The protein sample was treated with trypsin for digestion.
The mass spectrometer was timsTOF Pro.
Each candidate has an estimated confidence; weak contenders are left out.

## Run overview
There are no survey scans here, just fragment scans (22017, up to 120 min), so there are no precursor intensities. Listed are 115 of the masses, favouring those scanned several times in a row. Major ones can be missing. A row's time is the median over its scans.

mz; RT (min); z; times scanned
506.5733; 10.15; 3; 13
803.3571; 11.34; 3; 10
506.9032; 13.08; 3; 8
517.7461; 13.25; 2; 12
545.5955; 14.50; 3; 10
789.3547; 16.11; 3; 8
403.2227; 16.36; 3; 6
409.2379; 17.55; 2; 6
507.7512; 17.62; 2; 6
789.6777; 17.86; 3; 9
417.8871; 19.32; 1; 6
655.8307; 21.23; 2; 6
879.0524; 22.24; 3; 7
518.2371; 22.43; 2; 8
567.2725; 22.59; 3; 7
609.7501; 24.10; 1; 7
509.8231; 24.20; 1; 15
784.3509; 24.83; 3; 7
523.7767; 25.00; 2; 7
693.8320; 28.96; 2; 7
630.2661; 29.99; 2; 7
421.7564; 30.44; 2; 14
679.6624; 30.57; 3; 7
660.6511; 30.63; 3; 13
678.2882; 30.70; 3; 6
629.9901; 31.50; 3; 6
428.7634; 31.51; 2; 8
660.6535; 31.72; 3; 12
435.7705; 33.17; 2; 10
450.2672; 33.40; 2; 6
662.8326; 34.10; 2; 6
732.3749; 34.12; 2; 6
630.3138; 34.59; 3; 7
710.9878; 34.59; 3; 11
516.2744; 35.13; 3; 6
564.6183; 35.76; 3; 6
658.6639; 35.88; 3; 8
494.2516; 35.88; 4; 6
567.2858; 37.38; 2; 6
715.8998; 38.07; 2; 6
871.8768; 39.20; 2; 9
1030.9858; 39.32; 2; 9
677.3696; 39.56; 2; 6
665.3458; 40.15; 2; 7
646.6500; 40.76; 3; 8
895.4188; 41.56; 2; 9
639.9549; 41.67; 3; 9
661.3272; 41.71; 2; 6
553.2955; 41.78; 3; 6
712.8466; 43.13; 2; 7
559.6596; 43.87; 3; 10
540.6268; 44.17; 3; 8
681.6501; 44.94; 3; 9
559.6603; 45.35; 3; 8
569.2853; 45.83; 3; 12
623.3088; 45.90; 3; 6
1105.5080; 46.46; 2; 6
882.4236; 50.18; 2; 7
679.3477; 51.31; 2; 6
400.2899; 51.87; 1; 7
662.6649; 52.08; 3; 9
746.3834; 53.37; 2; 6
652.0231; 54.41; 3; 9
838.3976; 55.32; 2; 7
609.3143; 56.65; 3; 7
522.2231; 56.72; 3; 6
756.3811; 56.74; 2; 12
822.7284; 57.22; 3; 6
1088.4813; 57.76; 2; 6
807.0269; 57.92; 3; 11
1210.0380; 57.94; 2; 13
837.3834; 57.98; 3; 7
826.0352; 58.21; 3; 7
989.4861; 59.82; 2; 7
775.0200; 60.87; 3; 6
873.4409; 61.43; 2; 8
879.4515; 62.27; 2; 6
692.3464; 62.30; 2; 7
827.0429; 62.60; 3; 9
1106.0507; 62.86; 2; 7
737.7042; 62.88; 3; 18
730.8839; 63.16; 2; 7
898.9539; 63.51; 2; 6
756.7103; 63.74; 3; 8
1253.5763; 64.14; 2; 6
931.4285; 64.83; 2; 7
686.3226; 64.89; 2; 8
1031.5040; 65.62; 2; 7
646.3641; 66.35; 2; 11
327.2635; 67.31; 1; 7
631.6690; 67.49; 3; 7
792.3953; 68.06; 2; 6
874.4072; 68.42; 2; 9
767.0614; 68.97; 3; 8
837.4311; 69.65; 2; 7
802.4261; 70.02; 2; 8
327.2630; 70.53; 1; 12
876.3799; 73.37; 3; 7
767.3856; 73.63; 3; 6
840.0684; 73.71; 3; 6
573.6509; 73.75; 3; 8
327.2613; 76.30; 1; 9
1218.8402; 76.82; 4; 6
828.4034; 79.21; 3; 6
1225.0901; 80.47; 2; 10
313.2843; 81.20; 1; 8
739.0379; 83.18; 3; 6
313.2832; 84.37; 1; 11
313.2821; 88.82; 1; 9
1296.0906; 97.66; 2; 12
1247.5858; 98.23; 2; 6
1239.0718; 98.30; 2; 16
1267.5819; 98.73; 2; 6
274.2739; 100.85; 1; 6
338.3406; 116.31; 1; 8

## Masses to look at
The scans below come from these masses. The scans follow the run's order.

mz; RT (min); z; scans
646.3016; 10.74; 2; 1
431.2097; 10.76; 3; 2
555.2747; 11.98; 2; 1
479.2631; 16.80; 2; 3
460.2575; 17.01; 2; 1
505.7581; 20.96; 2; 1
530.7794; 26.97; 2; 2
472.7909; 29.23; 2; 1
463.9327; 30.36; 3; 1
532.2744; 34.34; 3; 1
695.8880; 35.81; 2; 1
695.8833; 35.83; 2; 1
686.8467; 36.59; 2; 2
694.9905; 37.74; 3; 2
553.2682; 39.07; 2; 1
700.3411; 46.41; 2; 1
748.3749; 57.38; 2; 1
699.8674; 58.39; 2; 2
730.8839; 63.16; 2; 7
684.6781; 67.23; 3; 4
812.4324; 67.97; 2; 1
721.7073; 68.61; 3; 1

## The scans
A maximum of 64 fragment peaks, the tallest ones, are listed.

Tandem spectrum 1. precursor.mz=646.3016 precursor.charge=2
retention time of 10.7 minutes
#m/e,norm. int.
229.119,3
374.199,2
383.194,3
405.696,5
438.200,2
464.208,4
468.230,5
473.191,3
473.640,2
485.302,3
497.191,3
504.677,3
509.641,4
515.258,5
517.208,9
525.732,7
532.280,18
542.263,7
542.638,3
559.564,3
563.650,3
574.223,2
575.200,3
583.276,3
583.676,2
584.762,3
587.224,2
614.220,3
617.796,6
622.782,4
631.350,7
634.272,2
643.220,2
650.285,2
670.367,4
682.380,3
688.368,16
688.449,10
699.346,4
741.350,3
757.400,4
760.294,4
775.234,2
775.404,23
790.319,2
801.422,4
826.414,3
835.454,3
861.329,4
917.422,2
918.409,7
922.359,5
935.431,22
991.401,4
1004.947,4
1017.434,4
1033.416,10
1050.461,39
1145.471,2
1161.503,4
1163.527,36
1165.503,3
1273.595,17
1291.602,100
Peak assignments:
532.280 y4
631.350 y5
688.368 y6
775.404 y7
935.431 y8
468.230 y8++
1050.461 y9
525.732 y9++
1163.527 y10
617.796 y11++
517.208 b5
515.258 y4-NH3
670.367 y6-H2O
757.400 y7-H2O
917.422 y8-H2O
918.409 y8-NH3
1291.602 prec
229.119 int. LD
Best candidate: GALDC(cam)SGVNDRK, firm

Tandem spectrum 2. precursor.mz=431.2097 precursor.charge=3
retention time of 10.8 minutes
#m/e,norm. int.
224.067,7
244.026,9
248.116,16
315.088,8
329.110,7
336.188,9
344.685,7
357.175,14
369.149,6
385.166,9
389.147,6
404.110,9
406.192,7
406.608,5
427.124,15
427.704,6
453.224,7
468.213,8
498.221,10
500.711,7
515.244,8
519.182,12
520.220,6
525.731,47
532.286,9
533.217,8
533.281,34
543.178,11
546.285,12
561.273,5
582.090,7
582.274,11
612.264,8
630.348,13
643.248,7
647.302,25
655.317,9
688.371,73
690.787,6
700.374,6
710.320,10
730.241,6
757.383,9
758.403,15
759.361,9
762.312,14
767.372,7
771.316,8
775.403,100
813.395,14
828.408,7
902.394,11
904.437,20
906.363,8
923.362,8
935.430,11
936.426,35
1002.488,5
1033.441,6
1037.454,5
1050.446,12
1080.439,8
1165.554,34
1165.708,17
Same neutral mass as scan 1, in a different charge state and at about the same time. Shared peaks include scan 1's y4, y6, y7, y8, y9 and y9++.
Peak assignments:
532.286 y4
688.371 y6
344.685 y6++
775.403 y7
935.430 y8
468.213 y8++
1050.446 y9
525.731 y9++
582.274 y10++
357.175 b4
757.383 y7-H2O
1033.441 y9-NH3
643.248 b7-H2O
389.147 int. LDC(cam)
Best candidate: GALDC(cam)SGVNDRK, firm

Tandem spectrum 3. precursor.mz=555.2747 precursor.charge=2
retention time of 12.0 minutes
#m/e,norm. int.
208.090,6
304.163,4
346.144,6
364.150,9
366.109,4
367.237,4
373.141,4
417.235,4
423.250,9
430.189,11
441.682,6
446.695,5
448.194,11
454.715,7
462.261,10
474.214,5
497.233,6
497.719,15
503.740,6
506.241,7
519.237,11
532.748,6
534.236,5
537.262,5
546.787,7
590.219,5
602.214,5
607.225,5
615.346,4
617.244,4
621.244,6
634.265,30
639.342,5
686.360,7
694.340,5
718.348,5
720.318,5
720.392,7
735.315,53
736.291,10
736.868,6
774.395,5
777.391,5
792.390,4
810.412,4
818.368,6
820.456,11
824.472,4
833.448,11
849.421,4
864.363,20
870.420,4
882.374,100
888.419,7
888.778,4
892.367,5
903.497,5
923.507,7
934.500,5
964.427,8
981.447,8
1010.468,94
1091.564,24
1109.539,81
Peak assignments:
448.194 y4
519.237 y5
634.265 y6
735.315 y7
882.374 y8
1010.468 y9
430.189 y4-H2O
617.244 y6-NH3
864.363 y8-H2O
497.233 y9-NH3++
1109.539 prec
364.150 int. FTD
Best candidate: VKFTDAEGDK, firm

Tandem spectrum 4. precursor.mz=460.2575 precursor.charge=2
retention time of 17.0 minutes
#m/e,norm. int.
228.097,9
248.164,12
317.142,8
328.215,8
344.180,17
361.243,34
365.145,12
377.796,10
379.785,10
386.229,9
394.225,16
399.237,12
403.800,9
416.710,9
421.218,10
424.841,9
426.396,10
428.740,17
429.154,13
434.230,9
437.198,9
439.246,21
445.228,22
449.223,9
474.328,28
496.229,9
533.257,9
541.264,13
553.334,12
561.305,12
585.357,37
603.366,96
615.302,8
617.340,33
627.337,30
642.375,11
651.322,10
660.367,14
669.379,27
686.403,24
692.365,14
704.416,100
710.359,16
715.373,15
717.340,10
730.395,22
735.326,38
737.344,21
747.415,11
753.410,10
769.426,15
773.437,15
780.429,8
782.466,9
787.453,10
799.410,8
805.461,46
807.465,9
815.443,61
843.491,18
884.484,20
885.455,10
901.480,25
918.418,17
Peak assignments:
248.164 y2
361.243 y3
474.328 y4
603.366 y5
704.416 y6
805.461 y7
317.142 b3
585.357 y5-H2O
686.403 y6-H2O
787.453 y7-H2O
394.225 y7-H2O++
429.154 b4-NH3
541.264 b5-H2O
344.180 int. TEI
445.228 int. TTEI
Best candidate: NTTEILTK, firm

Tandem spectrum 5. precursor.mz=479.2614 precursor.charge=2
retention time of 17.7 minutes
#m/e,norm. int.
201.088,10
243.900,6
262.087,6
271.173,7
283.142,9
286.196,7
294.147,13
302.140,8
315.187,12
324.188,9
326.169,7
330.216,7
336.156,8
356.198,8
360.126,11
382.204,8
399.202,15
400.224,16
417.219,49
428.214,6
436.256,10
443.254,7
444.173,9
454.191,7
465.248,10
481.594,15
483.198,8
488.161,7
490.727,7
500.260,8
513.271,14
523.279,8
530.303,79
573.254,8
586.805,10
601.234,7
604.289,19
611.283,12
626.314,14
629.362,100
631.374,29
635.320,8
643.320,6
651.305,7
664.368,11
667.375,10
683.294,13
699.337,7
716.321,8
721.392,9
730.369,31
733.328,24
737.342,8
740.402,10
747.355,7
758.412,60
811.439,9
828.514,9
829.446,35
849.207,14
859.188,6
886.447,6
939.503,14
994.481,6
Peak assignments:
417.219 y4
530.303 y5
758.412 y7
829.446 y8
428.214 b4
513.271 y5-NH3
740.402 y7-H2O
811.439 y8-H2O
271.173 a3
Best candidate: QAVEINAGR, tentative; or QAEVINAGR, speculative

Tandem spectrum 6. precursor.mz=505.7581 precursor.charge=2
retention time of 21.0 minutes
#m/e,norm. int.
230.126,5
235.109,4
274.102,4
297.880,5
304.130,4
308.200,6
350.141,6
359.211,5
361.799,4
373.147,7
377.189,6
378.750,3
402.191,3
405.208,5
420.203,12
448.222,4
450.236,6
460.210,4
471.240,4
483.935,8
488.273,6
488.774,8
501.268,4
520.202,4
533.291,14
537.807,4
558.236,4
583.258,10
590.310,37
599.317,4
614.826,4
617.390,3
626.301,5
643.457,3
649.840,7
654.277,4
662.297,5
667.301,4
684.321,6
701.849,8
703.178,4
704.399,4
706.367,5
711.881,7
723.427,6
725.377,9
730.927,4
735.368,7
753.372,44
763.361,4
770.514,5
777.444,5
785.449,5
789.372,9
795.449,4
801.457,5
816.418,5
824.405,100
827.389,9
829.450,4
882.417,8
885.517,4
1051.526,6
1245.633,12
Peak assignments:
420.203 y4
533.291 y5
590.310 y6
753.372 y7
377.189 y7++
824.405 y8
402.191 y4-H2O
735.368 y7-H2O
460.210 b5-H2O
789.372 b8-H2O
274.102 int. ESG
405.208 int. AYGI
Best candidate: SVAYGIESGK, firm

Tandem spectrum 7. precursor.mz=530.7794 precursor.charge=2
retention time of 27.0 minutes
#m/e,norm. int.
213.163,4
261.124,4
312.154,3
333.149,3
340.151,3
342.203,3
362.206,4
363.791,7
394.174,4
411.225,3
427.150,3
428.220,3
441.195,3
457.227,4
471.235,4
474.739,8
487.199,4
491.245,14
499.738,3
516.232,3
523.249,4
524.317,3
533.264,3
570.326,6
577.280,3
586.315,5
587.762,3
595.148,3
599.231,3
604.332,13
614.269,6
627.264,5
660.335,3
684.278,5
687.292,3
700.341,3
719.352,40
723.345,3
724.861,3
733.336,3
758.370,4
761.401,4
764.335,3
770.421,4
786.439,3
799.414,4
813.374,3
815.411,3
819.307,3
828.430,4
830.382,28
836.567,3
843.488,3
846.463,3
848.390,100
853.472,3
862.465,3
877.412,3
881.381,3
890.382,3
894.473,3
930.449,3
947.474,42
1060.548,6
Peak assignments:
362.206 y4
491.245 y5
604.332 y6
719.352 y7
848.390 y8
947.474 y9
213.163 b2
342.203 b3
457.227 b4
586.315 y6-H2O
830.382 y8-H2O
930.449 y9-NH3
1060.548 prec
Best candidate: LVEDLEASGK, firm

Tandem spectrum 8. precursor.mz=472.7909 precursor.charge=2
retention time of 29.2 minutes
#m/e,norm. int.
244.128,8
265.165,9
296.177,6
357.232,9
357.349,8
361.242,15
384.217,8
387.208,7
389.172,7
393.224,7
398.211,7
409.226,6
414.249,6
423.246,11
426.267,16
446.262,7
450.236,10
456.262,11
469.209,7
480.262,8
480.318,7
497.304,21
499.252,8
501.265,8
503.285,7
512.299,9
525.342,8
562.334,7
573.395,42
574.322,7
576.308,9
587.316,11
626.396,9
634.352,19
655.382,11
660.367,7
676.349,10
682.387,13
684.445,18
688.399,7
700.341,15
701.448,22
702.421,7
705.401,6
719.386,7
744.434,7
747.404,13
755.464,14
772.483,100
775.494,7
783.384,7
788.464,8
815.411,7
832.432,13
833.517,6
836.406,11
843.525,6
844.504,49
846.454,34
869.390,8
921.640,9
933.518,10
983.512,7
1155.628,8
Peak assignments:
361.242 y3
573.395 y5
701.448 y6
772.483 y7
843.525 y8
244.128 b3
755.464 y7-NH3
Best candidate: TAAQLVLTK, firm

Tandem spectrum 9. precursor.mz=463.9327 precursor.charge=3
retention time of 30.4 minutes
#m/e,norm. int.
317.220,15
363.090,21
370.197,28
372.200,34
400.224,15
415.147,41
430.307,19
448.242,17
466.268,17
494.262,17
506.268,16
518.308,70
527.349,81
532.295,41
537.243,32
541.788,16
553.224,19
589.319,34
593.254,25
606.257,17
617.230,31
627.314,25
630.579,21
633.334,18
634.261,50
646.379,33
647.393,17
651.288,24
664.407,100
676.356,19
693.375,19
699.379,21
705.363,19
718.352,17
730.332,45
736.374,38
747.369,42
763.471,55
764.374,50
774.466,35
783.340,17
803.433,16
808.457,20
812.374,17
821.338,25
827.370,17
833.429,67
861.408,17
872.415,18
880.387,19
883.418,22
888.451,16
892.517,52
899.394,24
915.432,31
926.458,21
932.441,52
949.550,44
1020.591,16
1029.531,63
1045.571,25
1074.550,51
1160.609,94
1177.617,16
Peak assignments:
317.220 y3
430.307 y4
527.349 y5
664.407 y6
763.471 y7
892.517 y8
949.550 y9
532.295 y10++
1177.617 y11
589.319 y11++
627.314 b6
647.393 y6-NH3
466.268 y9-H2O++
1045.571 y10-H2O
1160.609 y11-NH3
Best candidate: VLNNGEVHPLAVK, firm

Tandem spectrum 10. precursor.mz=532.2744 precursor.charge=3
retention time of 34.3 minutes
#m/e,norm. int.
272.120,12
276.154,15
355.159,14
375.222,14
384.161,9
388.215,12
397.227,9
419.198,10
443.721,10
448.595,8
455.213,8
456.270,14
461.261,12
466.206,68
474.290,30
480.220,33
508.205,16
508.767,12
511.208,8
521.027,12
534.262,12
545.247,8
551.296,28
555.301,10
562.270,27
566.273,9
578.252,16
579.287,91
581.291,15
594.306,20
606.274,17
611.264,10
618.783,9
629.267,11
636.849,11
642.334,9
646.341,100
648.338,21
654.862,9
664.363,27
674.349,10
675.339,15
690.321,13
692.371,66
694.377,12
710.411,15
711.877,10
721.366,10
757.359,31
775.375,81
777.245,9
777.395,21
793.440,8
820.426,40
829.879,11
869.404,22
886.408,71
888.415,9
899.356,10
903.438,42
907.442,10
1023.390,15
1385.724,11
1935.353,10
Peak assignments:
276.154 y2
375.222 y3
474.290 y4
646.341 y6
775.375 y7
903.438 y8
508.767 y9++
466.206 b4
579.287 b5
692.371 b6
820.426 b7
886.408 y8-NH3
675.339 b6-NH3
480.220 int. NHDL
Best candidate: VNHDLIQEGDVVEK, firm

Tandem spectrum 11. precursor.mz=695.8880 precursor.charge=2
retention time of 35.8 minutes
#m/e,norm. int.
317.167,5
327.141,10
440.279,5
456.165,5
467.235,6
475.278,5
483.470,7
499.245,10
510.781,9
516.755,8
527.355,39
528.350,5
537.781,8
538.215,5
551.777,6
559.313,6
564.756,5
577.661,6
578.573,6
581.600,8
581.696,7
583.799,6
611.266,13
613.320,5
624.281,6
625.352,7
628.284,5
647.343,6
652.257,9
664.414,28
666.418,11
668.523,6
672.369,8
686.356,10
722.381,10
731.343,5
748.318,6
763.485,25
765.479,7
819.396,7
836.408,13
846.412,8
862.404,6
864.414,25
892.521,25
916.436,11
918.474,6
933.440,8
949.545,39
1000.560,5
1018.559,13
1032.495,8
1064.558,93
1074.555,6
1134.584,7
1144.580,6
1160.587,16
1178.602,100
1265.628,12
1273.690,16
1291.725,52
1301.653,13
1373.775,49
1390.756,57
Relative to scan 9, the neutral mass is about 0.99 Da heavier. Recurring here: that scan's y5, y6, y7, y8 and y9. Shifted by that mass: that scan's b6 to 628.284, y11 to 1178.602.
Peak assignments:
527.355 y5
664.414 y6
763.485 y7
892.521 y8
949.545 y9
475.278 y9++
1064.558 y10
1178.602 y11
1291.725 y12
499.245 b5
628.284 b6
864.414 b8
1074.555 b10
537.781 b10++
1160.587 y11-H2O
1273.690 y12-H2O
611.266 b6-NH3
846.412 b8-H2O
1390.756 prec
Best candidate: VLNN(deam)GEVHPLAVK, firm

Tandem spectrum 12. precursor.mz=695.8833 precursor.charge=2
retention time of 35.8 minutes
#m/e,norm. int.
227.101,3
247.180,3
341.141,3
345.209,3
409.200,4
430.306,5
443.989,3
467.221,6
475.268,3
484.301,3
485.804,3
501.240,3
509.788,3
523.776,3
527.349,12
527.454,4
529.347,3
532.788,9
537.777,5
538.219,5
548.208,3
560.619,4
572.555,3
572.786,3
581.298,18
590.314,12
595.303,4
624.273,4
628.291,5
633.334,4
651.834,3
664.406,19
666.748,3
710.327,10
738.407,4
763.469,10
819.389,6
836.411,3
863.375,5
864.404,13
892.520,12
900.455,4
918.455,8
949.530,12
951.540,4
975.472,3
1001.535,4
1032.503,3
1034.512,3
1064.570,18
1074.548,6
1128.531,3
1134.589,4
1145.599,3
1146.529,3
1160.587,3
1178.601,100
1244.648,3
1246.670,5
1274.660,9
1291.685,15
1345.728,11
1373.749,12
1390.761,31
The same precursor as scan 11 and at about the same time. Shared peaks include scan 11's y5, y6, y7, y8, y9, y9++, y10 and y11.
Peak assignments:
430.306 y4
527.349 y5
664.406 y6
763.469 y7
892.520 y8
949.530 y9
475.268 y9++
1064.570 y10
532.788 y10++
1178.601 y11
1291.685 y12
628.291 b6
864.404 b8
1074.548 b10
537.777 b10++
1145.599 b11
1244.648 b12
523.776 y10-H2O++
1160.587 y11-H2O
581.298 y11-NH3++
1274.660 y12-NH3
710.327 b7-NH3
836.411 a8
1390.761 prec
Best candidate: VLNN(deam)GEVHPLAVK, firm

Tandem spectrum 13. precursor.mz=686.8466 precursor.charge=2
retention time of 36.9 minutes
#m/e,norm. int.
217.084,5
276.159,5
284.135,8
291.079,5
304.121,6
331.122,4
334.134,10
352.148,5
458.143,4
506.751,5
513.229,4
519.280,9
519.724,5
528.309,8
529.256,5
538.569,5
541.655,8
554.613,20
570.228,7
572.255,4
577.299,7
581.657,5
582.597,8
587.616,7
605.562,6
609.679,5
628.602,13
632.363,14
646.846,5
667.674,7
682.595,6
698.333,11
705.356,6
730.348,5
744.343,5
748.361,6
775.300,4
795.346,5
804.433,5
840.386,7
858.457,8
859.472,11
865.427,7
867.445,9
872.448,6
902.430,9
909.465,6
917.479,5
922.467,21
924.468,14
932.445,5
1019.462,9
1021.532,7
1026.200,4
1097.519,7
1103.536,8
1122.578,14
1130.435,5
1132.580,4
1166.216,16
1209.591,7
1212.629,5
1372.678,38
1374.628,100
Peak assignments:
922.467 y9
1021.532 y10
1122.578 y11
1209.591 y12
352.148 b3
334.134 b3-H2O
1372.678 prec
Best candidate: YSTVGSLM(ox)GNLSK, good

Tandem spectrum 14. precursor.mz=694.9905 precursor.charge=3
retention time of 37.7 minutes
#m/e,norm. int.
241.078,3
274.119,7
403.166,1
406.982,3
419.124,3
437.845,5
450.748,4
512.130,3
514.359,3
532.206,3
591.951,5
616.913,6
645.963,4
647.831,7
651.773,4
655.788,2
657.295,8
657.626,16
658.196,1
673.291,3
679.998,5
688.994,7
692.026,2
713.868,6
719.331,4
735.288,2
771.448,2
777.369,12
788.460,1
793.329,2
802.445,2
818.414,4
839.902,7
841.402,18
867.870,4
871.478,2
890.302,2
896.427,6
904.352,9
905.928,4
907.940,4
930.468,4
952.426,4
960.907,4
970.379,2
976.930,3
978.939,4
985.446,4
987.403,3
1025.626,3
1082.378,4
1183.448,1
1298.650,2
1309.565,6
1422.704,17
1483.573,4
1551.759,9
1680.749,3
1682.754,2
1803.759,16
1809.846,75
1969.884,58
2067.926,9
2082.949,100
Peak assignments:
647.831 y10++
1422.704 y11
1551.759 y12
1809.846 y14
1969.884 y15
985.446 y15++
657.295 y15+++
274.119 b2
403.166 b3
532.206 b4
904.352 b7
871.478 y7-NH3
896.427 y14-H2O++
976.930 y15-NH3++
688.994 prec-H2O+++
2082.949 prec
419.124 int. C(cam)EE
657.626 y15+++ M+1
Best candidate: IC(cam)EEEQDYQTREILEK, good

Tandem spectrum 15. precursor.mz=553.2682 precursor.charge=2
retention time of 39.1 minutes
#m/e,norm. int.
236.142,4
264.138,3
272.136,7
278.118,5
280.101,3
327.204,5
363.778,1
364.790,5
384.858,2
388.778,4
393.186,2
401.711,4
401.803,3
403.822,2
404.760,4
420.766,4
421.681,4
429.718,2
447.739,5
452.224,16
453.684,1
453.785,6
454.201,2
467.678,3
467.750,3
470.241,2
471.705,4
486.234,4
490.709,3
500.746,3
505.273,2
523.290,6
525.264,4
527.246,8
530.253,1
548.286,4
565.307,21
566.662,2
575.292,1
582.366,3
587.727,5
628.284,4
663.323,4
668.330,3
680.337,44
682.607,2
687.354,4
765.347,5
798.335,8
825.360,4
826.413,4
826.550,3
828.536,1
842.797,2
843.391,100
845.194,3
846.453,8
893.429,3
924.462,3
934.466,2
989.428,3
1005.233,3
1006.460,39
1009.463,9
Peak assignments:
452.224 y3
565.307 y4
680.337 y5
843.391 y6
1006.460 y7
272.136 y2-NH3
548.286 y4-NH3
989.428 y7-NH3
Best candidate: VYYDLYNR, firm

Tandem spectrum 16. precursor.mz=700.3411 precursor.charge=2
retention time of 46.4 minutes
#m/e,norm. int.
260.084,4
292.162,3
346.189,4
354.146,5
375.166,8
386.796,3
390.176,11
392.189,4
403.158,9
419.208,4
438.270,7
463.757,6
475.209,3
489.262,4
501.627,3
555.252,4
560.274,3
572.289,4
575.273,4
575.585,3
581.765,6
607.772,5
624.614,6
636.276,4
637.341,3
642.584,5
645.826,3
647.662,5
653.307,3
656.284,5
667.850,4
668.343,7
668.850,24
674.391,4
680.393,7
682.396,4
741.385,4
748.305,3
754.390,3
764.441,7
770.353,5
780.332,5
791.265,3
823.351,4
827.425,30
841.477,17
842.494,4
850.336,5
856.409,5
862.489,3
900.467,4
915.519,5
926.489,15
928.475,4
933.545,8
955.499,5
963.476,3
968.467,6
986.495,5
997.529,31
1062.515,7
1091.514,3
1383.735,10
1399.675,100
Peak assignments:
438.270 y3
680.393 y5
827.425 y6
926.489 y7
463.757 y7++
997.529 y8
403.158 b4
572.289 y9-NH3++
555.252 b6-H2O
375.166 a4
668.343 prec-CH4SO++
1399.675 prec
Best candidate: (pyro)-QAGYAVM(ox)EIYKK, good

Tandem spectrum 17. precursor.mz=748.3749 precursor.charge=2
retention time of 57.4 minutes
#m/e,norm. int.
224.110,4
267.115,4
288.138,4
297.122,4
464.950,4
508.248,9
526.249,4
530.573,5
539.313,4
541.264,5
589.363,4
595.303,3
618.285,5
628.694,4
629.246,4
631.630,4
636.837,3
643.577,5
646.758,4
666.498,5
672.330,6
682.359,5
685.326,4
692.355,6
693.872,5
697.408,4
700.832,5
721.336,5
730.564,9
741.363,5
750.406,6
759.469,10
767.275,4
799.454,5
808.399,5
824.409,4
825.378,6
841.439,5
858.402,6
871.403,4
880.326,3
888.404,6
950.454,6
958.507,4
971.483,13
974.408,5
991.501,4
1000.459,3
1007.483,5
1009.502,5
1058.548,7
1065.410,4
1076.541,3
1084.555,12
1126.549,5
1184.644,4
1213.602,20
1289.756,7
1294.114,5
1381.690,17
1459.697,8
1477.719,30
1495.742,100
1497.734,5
Peak assignments:
824.409 y7
971.483 y8
1084.555 y9
1213.602 y10
1381.690 y12
672.330 b6
888.404 b8
1495.742 prec
Best candidate: NPAELFSEFEGKK, firm

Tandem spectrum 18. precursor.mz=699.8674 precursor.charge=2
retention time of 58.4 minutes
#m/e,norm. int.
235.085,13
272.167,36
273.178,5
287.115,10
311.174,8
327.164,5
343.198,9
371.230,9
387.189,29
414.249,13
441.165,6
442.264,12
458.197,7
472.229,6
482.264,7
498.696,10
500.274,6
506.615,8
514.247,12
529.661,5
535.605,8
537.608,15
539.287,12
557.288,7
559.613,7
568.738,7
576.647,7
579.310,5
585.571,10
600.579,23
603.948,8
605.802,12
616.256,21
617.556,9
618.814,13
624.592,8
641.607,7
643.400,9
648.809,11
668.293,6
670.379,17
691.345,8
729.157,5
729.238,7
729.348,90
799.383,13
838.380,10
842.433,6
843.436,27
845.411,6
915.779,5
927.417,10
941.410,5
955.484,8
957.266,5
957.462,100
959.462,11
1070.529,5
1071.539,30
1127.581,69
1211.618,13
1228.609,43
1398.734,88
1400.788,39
Peak assignments:
272.167 y2
387.189 y3
616.256 y5
729.348 y6
842.433 y7
957.462 y8
1070.529 y9
1127.581 y10
1228.609 y11
442.264 b5
557.288 b6
670.379 b7
605.802 y11-H2O++
311.174 b4-H2O
539.287 b6-H2O
691.345 prec-NH3++
371.230 int. VTGI
Best candidate: AVTGIDILDNDPR, firm

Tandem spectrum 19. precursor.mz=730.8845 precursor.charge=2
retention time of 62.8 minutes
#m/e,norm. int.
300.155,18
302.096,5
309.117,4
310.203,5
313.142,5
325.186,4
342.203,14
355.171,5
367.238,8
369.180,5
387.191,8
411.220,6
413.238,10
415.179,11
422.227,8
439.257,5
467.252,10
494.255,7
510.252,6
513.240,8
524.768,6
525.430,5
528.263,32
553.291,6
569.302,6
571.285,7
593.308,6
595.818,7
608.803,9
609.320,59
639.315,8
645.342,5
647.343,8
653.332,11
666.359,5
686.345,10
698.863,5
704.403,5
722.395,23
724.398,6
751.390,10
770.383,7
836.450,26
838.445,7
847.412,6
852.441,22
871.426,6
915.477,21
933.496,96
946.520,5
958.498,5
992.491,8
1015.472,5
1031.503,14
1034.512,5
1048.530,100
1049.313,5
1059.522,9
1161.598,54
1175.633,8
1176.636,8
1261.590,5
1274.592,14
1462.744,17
Peak assignments:
411.220 y3
609.320 y5
722.395 y6
836.450 y7
933.496 y8
467.252 y8++
1048.530 y9
524.768 y9++
1161.598 y10
300.155 b3
413.238 b4
528.263 b5
852.441 b8
494.255 y4-H2O
704.403 y6-H2O
915.477 y8-H2O
1031.503 y9-NH3
686.345 y12-H2O++
510.252 b5-H2O
325.186 int. PNL
342.203 int. DLL
Best candidate: ADLLDPNLPTYTK, firm

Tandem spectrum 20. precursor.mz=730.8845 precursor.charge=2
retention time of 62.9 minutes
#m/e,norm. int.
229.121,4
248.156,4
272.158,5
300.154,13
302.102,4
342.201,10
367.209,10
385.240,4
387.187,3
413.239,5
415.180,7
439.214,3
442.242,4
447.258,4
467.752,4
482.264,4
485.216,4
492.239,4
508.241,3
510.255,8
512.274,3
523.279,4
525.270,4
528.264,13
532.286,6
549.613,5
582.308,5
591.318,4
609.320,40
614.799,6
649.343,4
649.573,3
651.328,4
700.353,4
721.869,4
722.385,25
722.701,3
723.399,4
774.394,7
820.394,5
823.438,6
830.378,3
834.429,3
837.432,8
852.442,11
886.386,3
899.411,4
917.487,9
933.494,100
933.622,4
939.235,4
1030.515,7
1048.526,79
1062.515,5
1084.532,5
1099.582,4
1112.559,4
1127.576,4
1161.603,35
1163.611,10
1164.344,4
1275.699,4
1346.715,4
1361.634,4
Same precursor as scan 19 and at about the same time. Shared peaks include scan 19's b3, b4, b5, b8, y5, y8, y9 and y10.
Peak assignments:
248.156 y2
512.274 y4
609.320 y5
933.494 y8
1048.526 y9
1161.603 y10
300.154 b3
413.239 b4
528.264 b5
852.442 b8
591.318 y5-H2O
1030.515 y9-H2O
510.255 b5-H2O
834.429 b8-H2O
272.158 a3
385.240 a4
721.869 prec-H2O++
342.201 int. DLL
Best candidate: ADLLDPNLPTYTK, firm

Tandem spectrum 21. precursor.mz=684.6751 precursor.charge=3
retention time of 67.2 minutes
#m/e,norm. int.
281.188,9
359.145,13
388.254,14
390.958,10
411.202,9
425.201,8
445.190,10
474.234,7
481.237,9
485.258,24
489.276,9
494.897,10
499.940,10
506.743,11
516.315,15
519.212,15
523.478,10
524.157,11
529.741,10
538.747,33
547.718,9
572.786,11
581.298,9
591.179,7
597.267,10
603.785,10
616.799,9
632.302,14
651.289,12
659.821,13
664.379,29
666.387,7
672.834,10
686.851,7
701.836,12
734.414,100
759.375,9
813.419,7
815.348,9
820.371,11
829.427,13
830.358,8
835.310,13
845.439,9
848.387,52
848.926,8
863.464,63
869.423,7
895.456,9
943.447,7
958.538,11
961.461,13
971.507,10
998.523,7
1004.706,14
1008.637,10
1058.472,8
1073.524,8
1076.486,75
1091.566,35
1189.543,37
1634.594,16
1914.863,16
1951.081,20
Peak assignments:
388.254 y4
516.315 y5
734.414 y7
863.464 y8
1091.566 y10
632.302 b5
848.387 b7
961.461 b8
481.237 b8++
1076.486 b9
538.747 b9++
659.821 b11++
845.439 y8-H2O
958.538 y9-H2O
830.358 b7-H2O
943.447 b8-H2O
1058.472 b9-H2O
529.741 b9-H2O++
651.289 b11-NH3++
445.190 int. DTLD
Best candidate: LKQDM(ox)DTLDLEAFQAGLK, good

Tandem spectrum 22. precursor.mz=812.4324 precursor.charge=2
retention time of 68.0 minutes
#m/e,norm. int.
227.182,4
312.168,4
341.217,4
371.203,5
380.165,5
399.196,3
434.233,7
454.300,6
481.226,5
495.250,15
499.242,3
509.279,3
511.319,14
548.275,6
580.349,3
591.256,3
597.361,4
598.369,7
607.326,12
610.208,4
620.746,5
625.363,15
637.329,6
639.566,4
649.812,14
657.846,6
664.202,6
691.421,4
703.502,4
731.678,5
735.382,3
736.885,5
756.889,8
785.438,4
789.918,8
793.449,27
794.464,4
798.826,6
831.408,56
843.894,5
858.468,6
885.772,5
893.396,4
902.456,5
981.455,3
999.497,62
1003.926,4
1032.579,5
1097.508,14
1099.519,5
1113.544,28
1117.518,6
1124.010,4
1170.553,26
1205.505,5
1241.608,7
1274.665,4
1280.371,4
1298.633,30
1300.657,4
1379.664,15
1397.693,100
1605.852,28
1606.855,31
Peak assignments:
434.233 y3
548.275 y4
831.408 y6
902.456 y7
999.497 y8
1113.544 y9
1170.553 y10
1241.608 y11
1298.633 y12
649.812 y12++
1397.693 y13
454.300 b5
511.319 b6
625.363 b7
793.449 b9
1379.664 y13-H2O
1274.665 b13-NH3
341.217 int. IVGA
Best candidate: IIVGAGNPAPWNTWK, firm

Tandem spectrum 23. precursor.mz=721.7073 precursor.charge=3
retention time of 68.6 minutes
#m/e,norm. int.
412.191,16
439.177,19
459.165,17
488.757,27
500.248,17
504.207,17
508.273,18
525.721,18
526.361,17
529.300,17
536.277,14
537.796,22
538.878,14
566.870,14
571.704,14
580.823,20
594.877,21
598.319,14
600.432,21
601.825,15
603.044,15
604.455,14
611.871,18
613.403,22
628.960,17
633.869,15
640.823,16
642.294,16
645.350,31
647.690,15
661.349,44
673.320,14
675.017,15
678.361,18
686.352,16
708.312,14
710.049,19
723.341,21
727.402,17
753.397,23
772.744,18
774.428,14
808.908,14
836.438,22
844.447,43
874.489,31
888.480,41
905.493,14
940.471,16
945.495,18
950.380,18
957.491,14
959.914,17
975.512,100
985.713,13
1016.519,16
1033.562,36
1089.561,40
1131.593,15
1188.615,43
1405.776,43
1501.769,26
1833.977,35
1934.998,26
Peak assignments:
661.349 y6
774.428 y7
888.480 y8
975.512 y9
537.796 y10++
1131.593 y11
645.350 y13++
1833.977 y17
1934.998 y18
727.402 b6
874.489 b7
1089.561 b10
1188.615 b11
808.908 b15++
844.447 b16++
529.300 y5-H2O
957.491 y9-H2O
508.273 b9-NH3++
536.277 b10-H2O++
686.352 b13-H2O++
Best candidate: DITLRQFGTGVSNLNAISEK, firm

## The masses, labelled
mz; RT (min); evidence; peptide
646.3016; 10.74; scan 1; GALDC(cam)SGVNDRK
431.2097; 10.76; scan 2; GALDC(cam)SGVNDRK
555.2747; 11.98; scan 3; VKFTDAEGDK
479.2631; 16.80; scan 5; QAVEINAGR (uncertain)
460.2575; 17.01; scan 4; NTTEILTK
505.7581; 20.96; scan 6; SVAYGIESGK
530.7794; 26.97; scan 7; LVEDLEASGK
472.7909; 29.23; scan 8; TAAQLVLTK
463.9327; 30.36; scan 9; VLNNGEVHPLAVK
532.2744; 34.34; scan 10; VNHDLIQEGDVVEK
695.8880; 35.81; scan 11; VLNN(deam)GEVHPLAVK
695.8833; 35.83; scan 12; VLNN(deam)GEVHPLAVK
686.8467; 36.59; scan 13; YSTVGSLM(ox)GNLSK
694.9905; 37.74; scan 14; IC(cam)EEEQDYQTREILEK
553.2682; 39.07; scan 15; VYYDLYNR
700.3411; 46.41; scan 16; (pyro)-QAGYAVM(ox)EIYKK
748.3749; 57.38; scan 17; NPAELFSEFEGKK
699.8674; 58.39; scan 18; AVTGIDILDNDPR
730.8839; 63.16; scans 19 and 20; ADLLDPNLPTYTK
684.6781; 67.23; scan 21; LKQDM(ox)DTLDLEAFQAGLK
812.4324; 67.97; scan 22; IIVGAGNPAPWNTWK
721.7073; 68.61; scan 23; DITLRQFGTGVSNLNAISEK